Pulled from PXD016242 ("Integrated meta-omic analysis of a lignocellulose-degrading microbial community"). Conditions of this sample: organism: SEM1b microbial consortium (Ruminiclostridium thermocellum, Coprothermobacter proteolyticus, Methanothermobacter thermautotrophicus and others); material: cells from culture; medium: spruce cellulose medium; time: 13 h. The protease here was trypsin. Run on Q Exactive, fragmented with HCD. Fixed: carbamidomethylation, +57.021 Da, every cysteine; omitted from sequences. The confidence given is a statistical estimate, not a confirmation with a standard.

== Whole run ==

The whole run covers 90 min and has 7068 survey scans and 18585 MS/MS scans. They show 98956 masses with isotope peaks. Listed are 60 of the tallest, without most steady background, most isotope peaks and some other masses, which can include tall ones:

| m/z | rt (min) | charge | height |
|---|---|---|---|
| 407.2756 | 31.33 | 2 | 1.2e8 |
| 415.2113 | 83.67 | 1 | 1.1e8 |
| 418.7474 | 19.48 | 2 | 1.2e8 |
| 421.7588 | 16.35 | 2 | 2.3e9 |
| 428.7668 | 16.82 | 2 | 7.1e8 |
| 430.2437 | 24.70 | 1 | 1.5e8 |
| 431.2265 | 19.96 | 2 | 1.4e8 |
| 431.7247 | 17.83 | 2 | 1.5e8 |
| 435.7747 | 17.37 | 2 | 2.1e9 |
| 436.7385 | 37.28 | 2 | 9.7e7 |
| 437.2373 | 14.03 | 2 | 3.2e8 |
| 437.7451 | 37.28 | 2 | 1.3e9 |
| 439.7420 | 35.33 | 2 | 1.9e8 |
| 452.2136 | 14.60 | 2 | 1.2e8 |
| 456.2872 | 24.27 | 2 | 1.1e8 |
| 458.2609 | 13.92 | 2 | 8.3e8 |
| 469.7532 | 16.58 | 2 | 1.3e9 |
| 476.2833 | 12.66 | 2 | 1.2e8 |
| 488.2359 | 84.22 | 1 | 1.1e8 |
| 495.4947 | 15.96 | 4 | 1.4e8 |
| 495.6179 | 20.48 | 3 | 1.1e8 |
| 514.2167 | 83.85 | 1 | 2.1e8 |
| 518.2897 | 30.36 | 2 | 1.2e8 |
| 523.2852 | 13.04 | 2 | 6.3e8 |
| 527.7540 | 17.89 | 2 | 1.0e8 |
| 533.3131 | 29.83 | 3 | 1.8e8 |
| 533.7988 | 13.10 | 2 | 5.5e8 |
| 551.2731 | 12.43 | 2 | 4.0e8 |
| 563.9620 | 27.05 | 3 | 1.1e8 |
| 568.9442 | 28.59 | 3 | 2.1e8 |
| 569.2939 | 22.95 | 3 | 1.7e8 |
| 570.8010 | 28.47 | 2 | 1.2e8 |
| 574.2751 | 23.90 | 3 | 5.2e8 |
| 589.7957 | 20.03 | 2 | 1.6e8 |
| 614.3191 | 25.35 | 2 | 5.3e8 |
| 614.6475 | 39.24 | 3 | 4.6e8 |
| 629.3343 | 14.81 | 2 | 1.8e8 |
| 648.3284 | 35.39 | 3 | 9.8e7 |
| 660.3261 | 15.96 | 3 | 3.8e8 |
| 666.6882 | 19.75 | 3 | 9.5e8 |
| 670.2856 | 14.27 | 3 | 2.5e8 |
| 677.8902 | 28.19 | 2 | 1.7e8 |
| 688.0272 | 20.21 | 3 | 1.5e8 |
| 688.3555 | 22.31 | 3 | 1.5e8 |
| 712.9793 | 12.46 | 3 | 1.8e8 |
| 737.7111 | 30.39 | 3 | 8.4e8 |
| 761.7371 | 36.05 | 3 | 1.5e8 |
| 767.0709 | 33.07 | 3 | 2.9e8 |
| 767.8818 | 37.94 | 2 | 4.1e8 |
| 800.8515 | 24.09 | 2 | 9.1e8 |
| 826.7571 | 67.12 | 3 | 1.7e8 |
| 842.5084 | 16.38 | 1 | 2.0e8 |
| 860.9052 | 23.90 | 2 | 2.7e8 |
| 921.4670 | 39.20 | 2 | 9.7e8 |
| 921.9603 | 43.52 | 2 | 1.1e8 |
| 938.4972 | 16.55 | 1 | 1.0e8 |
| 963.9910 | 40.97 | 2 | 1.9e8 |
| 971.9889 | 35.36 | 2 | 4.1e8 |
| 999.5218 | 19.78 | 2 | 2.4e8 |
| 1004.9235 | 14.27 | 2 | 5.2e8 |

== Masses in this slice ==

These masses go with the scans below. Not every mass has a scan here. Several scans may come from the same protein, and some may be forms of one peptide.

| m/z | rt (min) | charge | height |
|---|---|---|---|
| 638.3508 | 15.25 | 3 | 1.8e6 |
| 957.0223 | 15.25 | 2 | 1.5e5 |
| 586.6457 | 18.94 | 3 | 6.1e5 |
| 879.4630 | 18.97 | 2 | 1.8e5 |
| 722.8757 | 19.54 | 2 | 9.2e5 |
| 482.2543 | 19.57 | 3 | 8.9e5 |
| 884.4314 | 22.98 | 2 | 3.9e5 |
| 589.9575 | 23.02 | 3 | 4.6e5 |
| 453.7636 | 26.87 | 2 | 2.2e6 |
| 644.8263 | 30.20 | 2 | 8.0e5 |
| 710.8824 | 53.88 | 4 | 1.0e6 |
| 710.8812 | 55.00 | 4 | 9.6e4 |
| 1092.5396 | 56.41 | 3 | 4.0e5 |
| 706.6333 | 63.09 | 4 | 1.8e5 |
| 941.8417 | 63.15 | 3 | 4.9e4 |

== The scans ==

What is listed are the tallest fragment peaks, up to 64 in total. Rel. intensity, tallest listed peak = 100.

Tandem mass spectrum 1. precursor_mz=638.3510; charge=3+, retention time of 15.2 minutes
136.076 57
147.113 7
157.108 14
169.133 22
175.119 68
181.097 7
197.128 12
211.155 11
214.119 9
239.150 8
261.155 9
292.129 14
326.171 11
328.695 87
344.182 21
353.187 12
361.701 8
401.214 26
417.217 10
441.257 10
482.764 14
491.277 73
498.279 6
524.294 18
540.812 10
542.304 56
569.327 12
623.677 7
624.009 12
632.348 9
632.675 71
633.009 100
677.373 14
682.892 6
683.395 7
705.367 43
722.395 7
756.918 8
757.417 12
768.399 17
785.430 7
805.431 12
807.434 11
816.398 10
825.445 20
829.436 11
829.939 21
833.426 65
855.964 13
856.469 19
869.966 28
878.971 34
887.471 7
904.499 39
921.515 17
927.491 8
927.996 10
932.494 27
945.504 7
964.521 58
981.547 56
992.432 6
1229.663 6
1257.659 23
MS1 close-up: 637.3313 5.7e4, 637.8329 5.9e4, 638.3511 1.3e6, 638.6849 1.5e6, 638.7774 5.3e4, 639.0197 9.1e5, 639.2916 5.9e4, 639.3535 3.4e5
What each peak is: y1 175.119; y3 401.214; y5(2+) 328.695; y6 785.430; y8 981.547; y8(2+) 491.277; y9(2+) 540.812; y15(2+) 829.436; y16(2+) 878.971; b5 441.257; b6 542.304; b7 705.367; b7(2+) 353.187; b8 833.426; b8(2+) 417.217; b9 932.494; b12 1257.659; b14(2+) 756.918; b16(2+) 869.966; y1-18 157.108; y6-17 768.399; y8-17 964.521; y8-17(2+) 482.764; y11-18(2+) 677.373; b2-17 239.150; b6-18 524.294; b7-18(2+) 344.182; b8-17 816.398; a8 805.431; a9 904.499; a12 1229.663; precursor-18(3+) 632.348; precursor-17(3+) 632.675; int VP-28 169.133; int VP 197.128; int VGG 214.119; int YQ 292.129; int PVE 326.171; imm. Y 136.076; precursor-17(3+)+i 633.009; b14(2+)+i 757.417; y15(2+)+i 829.939
Proposed peptide: RVGGATYQVPVEVRPER, probability 0.99
Source protein: Small ribosomal subunit protein uS7 (rpsG, A3DIZ8, Acetivibrio thermocellus)

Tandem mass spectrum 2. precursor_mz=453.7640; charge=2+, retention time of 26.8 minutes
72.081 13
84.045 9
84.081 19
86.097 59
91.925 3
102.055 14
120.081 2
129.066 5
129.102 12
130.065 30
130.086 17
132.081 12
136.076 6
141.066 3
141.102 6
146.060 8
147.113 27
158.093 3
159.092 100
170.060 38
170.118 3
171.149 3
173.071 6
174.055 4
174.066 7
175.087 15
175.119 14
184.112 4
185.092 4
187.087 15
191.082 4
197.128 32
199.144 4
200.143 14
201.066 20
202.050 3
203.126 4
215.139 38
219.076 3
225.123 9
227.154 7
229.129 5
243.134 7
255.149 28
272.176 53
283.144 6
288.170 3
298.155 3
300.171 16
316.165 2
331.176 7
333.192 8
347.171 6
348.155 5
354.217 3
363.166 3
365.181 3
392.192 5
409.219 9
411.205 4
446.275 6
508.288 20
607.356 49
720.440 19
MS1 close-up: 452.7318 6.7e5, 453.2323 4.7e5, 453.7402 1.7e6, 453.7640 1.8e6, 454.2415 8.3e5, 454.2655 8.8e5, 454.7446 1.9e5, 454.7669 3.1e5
What each peak is: y1 175.119; y3 409.219; y4 508.288; y5 607.356; y6 720.440; b2 300.171; y1-17 158.093; y2-17 229.129; y3-17 392.192; a2 272.176; int VV-28 171.149; int VV 199.144; imm. V 72.081; imm. L/I 86.097; imm. Y 136.076; imm. W 159.092
Proposed peptide: WLVVYAR, probability 0.99
Source protein: Small ribosomal subunit protein uS7 (rpsG, A3DIZ8, Acetivibrio thermocellus)

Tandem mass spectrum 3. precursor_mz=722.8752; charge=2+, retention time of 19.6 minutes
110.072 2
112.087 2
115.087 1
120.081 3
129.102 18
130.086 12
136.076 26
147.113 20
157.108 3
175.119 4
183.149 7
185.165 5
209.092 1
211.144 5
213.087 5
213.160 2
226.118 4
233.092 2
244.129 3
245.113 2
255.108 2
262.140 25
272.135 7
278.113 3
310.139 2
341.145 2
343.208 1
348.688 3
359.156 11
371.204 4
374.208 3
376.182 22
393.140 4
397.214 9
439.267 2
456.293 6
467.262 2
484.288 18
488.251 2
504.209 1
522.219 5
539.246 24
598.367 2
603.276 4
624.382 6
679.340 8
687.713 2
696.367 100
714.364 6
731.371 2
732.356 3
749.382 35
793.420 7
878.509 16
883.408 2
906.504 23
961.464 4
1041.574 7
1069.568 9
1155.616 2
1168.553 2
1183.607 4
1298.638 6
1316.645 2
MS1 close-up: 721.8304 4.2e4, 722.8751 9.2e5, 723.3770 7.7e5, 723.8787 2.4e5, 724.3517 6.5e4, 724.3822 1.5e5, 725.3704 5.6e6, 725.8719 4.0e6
What each peak is: y1 147.113; y2 262.140; y3 376.182; y4 539.246; y6 749.382; y8 961.464; b2 272.135; b3 371.204; b4 484.288; b6 696.367; b6(2+) 348.688; b7 793.420; b7(2+) 397.214; b8 906.504; b9 1069.568; b10 1183.607; b11 1298.638; y1-18 129.102; y1-17 130.086; y2-18 244.129; y2-17 245.113; y3-17 359.156; y4-17 522.219; y6-18 731.371; y6-17 732.356; b2-17 255.108; b4-17 467.262; b6-17 679.340; a3 343.208; a4 456.293; a8 878.509; a9 1041.574; a10 1155.616; precursor-17(2+) 714.364; int LP-28 183.149; int VL-28 185.165; int LP 211.144; int PD 213.087; int VL 213.160; int YN 278.113; int PDP 310.139; int PIY 374.208; int YND 393.140; int PIYN 488.251; int PIYND 603.276; imm. R-17 112.087; imm. Y 136.076
Proposed peptide: RDVLPDPIYNDK, probability 0.99
Source protein: Small ribosomal subunit protein uS7 (rpsG, A3DIZ8, Acetivibrio thermocellus)

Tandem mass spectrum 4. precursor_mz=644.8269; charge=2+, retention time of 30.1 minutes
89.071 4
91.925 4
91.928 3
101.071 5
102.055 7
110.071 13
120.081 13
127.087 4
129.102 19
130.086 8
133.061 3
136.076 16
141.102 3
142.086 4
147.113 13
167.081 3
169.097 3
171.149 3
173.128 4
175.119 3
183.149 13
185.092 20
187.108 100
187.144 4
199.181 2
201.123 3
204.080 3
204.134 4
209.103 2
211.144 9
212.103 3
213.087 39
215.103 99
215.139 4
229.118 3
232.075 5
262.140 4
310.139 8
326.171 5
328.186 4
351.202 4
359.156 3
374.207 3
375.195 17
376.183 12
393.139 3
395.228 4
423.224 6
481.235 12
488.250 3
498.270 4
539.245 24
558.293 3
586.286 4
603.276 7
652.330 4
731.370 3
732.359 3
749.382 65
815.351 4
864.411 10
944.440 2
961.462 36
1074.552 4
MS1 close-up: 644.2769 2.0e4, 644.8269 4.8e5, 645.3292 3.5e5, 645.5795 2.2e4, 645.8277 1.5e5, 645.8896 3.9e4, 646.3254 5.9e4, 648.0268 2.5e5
Compared with scan 3, the neutral mass is about 156.10 Da lighter. The peaks in common include that scan's y1, y2, y3, y4, y6 and y8. Shifted by that mass: that scan's b3 to 215.103 (b2 here), b4 to 328.186 (b3 here).
What each peak is: y1 147.113; y2 262.140; y3 376.183; y4 539.245; y5 652.330; y6 749.382; y6(2+) 375.195; y7 864.411; y8 961.462; y8(2+) 481.235; y9 1074.552; b2 215.103; b3 328.186; y1-18 129.102; y1-17 130.086; y3-17 359.156; y6-18 731.370; y6-17 732.359; y8-17 944.440; a2 187.108; int LP-28 183.149; int PD-28 185.092; int LP 211.144; int PD 213.087; int PDP 310.139; int LPD 326.171; int PIY 374.207; int YND 393.139; int LPDP 423.224; int PIYN 488.250; int PDPIY 586.286; int PIYND 603.276; imm. Y 136.076
Proposed peptide: DVLPDPIYNDK, probability 0.99
Source protein: Small ribosomal subunit protein uS7 (rpsG, A3DIZ8, Acetivibrio thermocellus)

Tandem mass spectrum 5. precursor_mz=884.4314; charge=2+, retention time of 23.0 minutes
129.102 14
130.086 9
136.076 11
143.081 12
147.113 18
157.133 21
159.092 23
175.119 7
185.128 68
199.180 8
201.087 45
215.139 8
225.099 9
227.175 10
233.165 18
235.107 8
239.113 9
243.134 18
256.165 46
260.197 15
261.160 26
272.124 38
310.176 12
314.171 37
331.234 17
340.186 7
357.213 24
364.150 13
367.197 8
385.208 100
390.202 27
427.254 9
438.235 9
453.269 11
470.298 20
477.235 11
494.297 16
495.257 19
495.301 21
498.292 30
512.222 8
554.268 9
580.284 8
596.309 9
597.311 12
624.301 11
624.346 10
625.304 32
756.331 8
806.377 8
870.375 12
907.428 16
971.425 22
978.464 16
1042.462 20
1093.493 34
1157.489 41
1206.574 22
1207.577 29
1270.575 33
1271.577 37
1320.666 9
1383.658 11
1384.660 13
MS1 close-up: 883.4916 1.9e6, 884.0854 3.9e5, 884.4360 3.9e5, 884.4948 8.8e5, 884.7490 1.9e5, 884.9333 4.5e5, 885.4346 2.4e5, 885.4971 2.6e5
What each peak is: y1 147.113; y2 310.176; y4 438.235; y5 495.257; y7 756.331; y8 870.375; y9 971.425; y10 1042.462; y11 1157.489; y12 1270.575; y13 1383.658; b2 185.128; b3 256.165; b4 385.208; b5 498.292; y1-18 129.102; y1-17 130.086; y8-64 806.377; y9-64 907.428; y10-64 978.464; y11-64 1093.493; y12-64 1206.574; b4-18 367.197; a2 157.133; a4 357.213; a5 470.298; int AAE 272.124; int AEI 314.171; int AEII 427.254; imm. Y 136.076; y12-64+i 1207.577; y12+i 1271.577; y13+i 1384.660
Proposed peptide: LAAEIIDATNNM(ox)GGAYK, probability 0.99
Source protein: Small ribosomal subunit protein uS7 (rpsG, A3DIZ8, Acetivibrio thermocellus)

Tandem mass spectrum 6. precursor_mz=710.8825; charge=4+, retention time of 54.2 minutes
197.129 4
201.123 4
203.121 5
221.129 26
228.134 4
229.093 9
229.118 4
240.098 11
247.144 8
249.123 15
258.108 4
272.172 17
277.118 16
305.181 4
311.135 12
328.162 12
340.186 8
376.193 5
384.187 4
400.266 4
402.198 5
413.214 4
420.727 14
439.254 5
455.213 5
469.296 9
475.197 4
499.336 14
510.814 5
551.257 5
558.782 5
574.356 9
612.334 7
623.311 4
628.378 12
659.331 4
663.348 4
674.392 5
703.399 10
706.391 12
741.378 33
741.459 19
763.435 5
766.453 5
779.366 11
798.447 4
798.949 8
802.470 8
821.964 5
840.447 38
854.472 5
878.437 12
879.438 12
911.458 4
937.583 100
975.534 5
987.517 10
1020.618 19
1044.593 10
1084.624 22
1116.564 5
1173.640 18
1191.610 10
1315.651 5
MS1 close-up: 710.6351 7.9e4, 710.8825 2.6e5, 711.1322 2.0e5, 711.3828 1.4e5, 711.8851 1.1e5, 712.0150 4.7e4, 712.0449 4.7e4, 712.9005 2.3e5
What each peak is: y2 272.172; y3 400.266; y4 499.336; y5 628.378; y6 741.459; y8 937.583; y8(2+) 469.296; y9 1084.624; y12(2+) 706.391; y14(2+) 798.447; b4 402.198; b6 612.334; b7 741.378; b8 840.447; b8(2+) 420.727; b9 987.517; b10 1116.564; b10(2+) 558.782; b12 1315.651; y9-64 1020.618; y12-64(2+) 674.392; y14-64(2+) 766.453; b4-18 384.187; int PV 197.129; int EV-28 201.123; int LN 228.134; int NN 229.093; int EV 229.118; int EQ-18 240.098; int VF 247.144; int FE-28 249.123; int EQ 258.108; int FE 277.118; int NNV 328.162; int PLE 340.186; int ALNN 413.214; int PLEV 439.254; int DPLE 455.213; int NNVM(ox) 475.197; y14(2+)+i 798.949
Proposed peptide: TGKDPLEVFEQALNNVM(ox)PVLEVKPR via the M+1 peak, probability 0.98
Source protein: Small ribosomal subunit protein uS7 (rpsG, A3DIZ8, Acetivibrio thermocellus)

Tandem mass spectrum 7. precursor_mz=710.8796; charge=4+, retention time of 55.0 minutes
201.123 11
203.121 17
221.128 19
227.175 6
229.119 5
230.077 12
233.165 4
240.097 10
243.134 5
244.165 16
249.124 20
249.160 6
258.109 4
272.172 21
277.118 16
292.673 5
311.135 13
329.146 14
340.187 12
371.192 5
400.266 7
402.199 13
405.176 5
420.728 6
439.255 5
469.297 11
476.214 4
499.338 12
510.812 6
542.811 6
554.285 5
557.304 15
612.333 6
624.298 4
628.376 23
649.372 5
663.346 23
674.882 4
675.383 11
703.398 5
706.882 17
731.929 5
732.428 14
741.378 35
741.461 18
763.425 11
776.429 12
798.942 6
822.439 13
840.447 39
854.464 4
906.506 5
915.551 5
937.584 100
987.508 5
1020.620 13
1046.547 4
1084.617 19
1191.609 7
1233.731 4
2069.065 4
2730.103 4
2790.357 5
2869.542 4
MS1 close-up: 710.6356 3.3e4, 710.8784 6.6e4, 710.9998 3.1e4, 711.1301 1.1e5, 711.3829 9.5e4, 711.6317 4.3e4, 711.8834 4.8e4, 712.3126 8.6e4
What each peak is: y2 272.172; y3 400.266; y4 499.338; y5 628.376; y6 741.461; y8 937.584; y8(2+) 469.297; y9 1084.617; y9(2+) 542.811; y11(2+) 649.372; y12(2+) 706.882; y13(2+) 763.425; y14(2+) 798.942; b4 402.199; b6 612.333; b7 741.378; b7(2+) 371.192; b8 840.447; b8(2+) 420.728; b9 987.508; y9-64 1020.620; y9-64(2+) 510.812; y11-64 1233.731; y12-64(2+) 674.882; y15-17(2+) 854.464; b8-18 822.439; int EV-28 201.123; int EV 229.119; int N(deam)N 230.077; int EQ-18 240.097; int LE 243.134; int FE-28 249.124; int EQ 258.109; int FE 277.118; int EQA-18 311.135; int EQA 329.146; int PLE 340.187; int FEQ 405.176; int PLEV 439.255; int FEQA 476.214
Proposed peptide: TGKDPLEVFEQALN(deam)NVM(ox)PVLEVKPR, probability 0.90; TGKDPLEVFEQALNN(deam)VM(ox)PVLEVKPR, probability 0.05
These differ only in where the modification sits.
Source protein: Small ribosomal subunit protein uS7 (rpsG, A3DIZ8, Acetivibrio thermocellus)

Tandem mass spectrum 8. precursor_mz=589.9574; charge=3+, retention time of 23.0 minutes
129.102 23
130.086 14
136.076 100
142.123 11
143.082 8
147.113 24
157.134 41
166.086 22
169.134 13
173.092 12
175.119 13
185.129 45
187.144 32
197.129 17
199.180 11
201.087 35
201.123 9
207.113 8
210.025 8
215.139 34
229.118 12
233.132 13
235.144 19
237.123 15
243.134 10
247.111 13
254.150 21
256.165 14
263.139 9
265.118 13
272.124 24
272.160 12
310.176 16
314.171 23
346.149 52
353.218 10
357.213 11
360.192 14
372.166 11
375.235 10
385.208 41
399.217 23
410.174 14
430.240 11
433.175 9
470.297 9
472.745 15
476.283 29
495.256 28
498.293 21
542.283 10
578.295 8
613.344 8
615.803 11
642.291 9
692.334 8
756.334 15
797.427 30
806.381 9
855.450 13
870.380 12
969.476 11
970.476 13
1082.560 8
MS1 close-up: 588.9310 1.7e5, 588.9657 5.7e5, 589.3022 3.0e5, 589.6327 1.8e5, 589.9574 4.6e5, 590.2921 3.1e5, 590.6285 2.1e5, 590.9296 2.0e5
Same neutral mass as scan 5, in a different charge state and at about the same time. Shared peaks include that scan's b3, b4, b5, y1, y2, y5, y7 and y8.
What each peak is: y1 147.113; y2 310.176; y5 495.256; y6 642.291; y7 756.334; y8 870.380; y13(2+) 692.334; b2 185.129; b3 256.165; b4 385.208; b5 498.293; y1-18 129.102; y1-17 130.086; y6-64 578.295; y8-64 806.381; a2 157.134; a4 357.213; a5 470.297; int AAE 272.124; int AEI 314.171; imm. Y 136.076
Proposed peptide: LAAEIIDATNNM(ox)GGAYK, probability 0.99
Source protein: Small ribosomal subunit protein uS7 (rpsG, A3DIZ8, Acetivibrio thermocellus)

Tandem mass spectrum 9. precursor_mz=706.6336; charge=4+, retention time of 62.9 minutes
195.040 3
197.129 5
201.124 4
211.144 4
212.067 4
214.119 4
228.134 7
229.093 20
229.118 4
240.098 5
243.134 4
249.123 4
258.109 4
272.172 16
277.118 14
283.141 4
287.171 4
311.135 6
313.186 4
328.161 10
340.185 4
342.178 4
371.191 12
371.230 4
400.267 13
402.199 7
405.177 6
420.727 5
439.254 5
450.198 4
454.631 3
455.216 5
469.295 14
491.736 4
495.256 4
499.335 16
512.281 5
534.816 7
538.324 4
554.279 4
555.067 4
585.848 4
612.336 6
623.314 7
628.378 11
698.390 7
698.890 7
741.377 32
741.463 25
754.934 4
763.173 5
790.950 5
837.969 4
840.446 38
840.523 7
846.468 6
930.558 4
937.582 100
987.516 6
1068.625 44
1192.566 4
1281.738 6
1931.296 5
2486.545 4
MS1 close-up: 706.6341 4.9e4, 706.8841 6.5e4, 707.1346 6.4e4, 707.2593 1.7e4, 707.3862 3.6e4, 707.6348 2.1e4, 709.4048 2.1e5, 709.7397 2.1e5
Relative to scan 7, the neutral mass is about 16.98 Da lighter. The peaks in common include that scan's b9, y2, y3, y4, y5, y6, y8 and y8(2+). Moved by the same mass, divided by the ion's charge: that scan's y12(2+) to 698.390, y13(2+) to 754.934.
What each peak is: y2 272.172; y3 400.267; y4 499.335; y5 628.378; y6 741.463; y6(2+) 371.230; y7 840.523; y8 937.582; y8(2+) 469.295; y9 1068.625; y9(2+) 534.816; y11 1281.738; y12(2+) 698.390; y13(2+) 754.934; b3 287.171; b4 402.199; b6 612.336; b7 741.377; b7(2+) 371.191; b8 840.446; b8(2+) 420.727; b9 987.516; int PV 197.129; int EV-28 201.124; int PL 211.144; int NV 214.119; int LN 228.134; int NN 229.093; int EV 229.118; int EQ-18 240.098; int LE 243.134; int FE-28 249.123; int EQ 258.109; int FE 277.118; int QAL 313.186; int NNV 328.161; int PLE 340.185; int LNN 342.178; int FEQ 405.177; int PLEV 439.254; int DPLE 455.216; int PVLEV 538.324; y12(2+)+i 698.890
Proposed peptide: TGKDPLEVFEQALNNVMPVLEVKPR, probability 0.99
Source protein: Small ribosomal subunit protein uS7 (rpsG, A3DIZ8, Acetivibrio thermocellus)

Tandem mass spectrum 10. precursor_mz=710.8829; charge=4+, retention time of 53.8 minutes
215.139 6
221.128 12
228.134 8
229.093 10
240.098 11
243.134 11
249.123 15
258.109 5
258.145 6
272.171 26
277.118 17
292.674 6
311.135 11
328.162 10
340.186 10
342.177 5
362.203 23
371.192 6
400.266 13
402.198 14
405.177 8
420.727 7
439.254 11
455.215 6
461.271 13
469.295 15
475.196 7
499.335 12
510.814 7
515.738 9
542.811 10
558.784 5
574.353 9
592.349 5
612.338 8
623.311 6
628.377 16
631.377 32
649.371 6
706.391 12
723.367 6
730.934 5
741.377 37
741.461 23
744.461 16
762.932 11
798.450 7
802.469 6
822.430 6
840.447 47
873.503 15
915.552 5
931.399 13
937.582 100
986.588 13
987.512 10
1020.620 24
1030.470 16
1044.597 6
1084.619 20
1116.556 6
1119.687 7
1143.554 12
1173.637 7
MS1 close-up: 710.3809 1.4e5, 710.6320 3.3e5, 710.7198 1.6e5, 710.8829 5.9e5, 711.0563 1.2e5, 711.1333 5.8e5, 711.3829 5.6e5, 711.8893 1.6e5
What each peak is: y2 272.171; y3 400.266; y4 499.335; y5 628.377; y6 741.461; y8 937.582; y8(2+) 469.295; y9 1084.619; y9(2+) 542.811; y10(2+) 592.349; y11(2+) 649.371; y12(2+) 706.391; y13(2+) 762.932; y14(2+) 798.450; b4 402.198; b6 612.338; b7 741.377; b7(2+) 371.192; b8 840.447; b8(2+) 420.727; b9 987.512; b10 1116.556; b10(2+) 558.784; y9-64 1020.620; y9-64(2+) 510.814; y10-64 1119.687; y13-64(2+) 730.934; b7-18 723.367; b8-18 822.430; int LE-28 215.139; int LN 228.134; int NN 229.093; int EQ-18 240.098; int LE 243.134; int FE-28 249.123; int EQ 258.109; int FE 277.118; int NNV 328.162; int PLE 340.186; int LNN 342.177; int FEQ 405.177; int PLEV 439.254; int DPLE 455.215; int NNVM(ox) 475.196
Proposed peptide: TGKDPLEVFEQALNNVM(ox)PVLEVKPR via the M+1 peak, probability 0.98
Source protein: Small ribosomal subunit protein uS7 (rpsG, A3DIZ8, Acetivibrio thermocellus)

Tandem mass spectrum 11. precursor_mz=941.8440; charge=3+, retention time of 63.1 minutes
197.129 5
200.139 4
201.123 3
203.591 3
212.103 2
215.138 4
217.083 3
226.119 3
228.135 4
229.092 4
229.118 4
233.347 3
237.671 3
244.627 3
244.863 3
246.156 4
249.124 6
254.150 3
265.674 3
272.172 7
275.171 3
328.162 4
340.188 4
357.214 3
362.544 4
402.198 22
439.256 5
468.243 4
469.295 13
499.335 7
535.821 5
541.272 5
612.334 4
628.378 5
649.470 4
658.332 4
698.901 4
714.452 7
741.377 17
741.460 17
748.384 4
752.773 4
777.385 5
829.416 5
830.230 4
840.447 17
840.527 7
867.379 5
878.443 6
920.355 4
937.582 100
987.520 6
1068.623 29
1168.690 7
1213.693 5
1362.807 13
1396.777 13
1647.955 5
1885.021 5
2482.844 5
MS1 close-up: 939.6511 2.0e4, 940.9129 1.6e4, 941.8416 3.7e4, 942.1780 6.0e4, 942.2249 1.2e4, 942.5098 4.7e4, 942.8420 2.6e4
The same neutral mass as scan 9, at another charge and at about the same time. Shared peaks include scan 9's y2, y4, y5, y6, y7, y8, y8(2+) and y9.
What each peak is: y2 272.172; y4 499.335; y5 628.378; y6 741.460; y7 840.527; y8 937.582; y8(2+) 469.295; y9 1068.623; b4 402.198; b6 612.334; b7 741.377; b8 840.447; b9 987.520; b12(2+) 658.332; b16(2+) 878.443; int PV 197.129; int LN-28 200.139; int EV-28 201.123; int LN 228.135; int NN 229.092; int EV 229.118; int NNV 328.162; int PLE 340.188; int EVK 357.214; int PLEV 439.256
Proposed peptide: TGKDPLEVFEQALNNVMPVLEVKPR, probability 0.99
Source protein: Small ribosomal subunit protein uS7 (rpsG, A3DIZ8, Acetivibrio thermocellus)

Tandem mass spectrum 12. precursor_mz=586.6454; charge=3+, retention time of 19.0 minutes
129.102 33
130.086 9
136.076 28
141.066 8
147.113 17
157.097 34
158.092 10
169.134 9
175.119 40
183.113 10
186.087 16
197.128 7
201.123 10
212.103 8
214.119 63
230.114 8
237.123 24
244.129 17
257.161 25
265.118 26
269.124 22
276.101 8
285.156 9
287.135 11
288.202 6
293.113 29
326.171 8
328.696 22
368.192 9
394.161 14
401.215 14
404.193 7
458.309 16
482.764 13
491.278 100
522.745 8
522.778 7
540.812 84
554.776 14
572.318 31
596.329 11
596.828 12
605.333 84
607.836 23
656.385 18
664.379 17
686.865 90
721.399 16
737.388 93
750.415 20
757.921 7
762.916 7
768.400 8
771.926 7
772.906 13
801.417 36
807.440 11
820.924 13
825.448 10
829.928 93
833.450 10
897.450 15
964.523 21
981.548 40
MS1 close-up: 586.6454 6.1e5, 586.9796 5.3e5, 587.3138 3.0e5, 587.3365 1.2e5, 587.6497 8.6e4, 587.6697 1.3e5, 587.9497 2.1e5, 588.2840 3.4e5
Against scan 1, the neutral mass is about 155.12 Da lighter. Recurring here: that scan's y1, y3, y5(2+), y8, y8(2+) and y9(2+). Moved by the same mass, divided by the ion's charge: scan 1's y16(2+) to 801.417 (y14(2+) here).
What each peak is: y1 175.119; y3 401.215; y5 656.385; y5(2+) 328.696; y8 981.548; y8(2+) 491.278; y9(2+) 540.812; y10(2+) 605.333; y11(2+) 686.865; y12(2+) 737.388; y13(2+) 772.906; y14(2+) 801.417; y15(2+) 829.928; b2 157.097; b3 214.119; b4 285.156; y1-17 158.092; y2-17 287.135; y6-17 768.400; y8-17 964.523; y8-17(2+) 482.764; y10-18(2+) 596.329; y15-18(2+) 820.924; b5-18 368.192; a2 129.102; a4 257.161; int VP-28 169.134; int GGA 186.087; int VP 197.128; int GAT-18 212.103; int GAT 230.114; int TY-28 237.123; int TY 265.118; int YQ(deam) 293.113; int Q(deam)VP 326.171; int TYQ(deam) 394.161; imm. Y 136.076; y10-18(2+)+i 596.828
Proposed peptide: VGGATYQ(deam)VPVEVRPER, probability 0.99
Source protein: Small ribosomal subunit protein uS7 (rpsG, A3DIZ8, Acetivibrio thermocellus)

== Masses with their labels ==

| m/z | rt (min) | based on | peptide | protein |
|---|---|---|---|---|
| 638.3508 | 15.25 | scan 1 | RVGGATYQVPVEVRPER | rpsG |
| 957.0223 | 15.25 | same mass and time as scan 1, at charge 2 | RVGGATYQVPVEVRPER | rpsG |
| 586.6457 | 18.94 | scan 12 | VGGATYQ(deam)VPVEVRPER | rpsG |
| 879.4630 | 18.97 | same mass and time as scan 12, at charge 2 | VGGATYQ(deam)VPVEVRPER | rpsG |
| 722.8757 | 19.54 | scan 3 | RDVLPDPIYNDK | rpsG |
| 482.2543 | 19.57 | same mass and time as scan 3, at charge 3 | RDVLPDPIYNDK | rpsG |
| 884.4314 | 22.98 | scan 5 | LAAEIIDATNNM(ox)GGAYK | rpsG |
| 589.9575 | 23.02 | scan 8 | LAAEIIDATNNM(ox)GGAYK | rpsG |
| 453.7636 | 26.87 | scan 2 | WLVVYAR | rpsG |
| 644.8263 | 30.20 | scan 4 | DVLPDPIYNDK | rpsG |
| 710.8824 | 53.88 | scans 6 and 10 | TGKDPLEVFEQALNNVM(ox)PVLEVKPR via the M+1 peak | rpsG |
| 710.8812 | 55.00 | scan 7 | TGKDPLEVFEQALN(deam)NVM(ox)PVLEVKPR (site uncertain) | rpsG |
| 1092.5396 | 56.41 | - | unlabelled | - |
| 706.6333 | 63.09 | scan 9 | TGKDPLEVFEQALNNVMPVLEVKPR | rpsG |
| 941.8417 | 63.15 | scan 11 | TGKDPLEVFEQALNNVMPVLEVKPR | rpsG |

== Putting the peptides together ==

- Scans 1, 2, 3, 4, 5, 6, 7, 8, 9, 10, 11 and 12: 7 peptides of Small ribosomal subunit protein uS7 (rpsG, A3DIZ8, Acetivibrio thermocellus). These scans cover residues 10-21, 54-95, 103-109 and 120-136 of its 156 residues.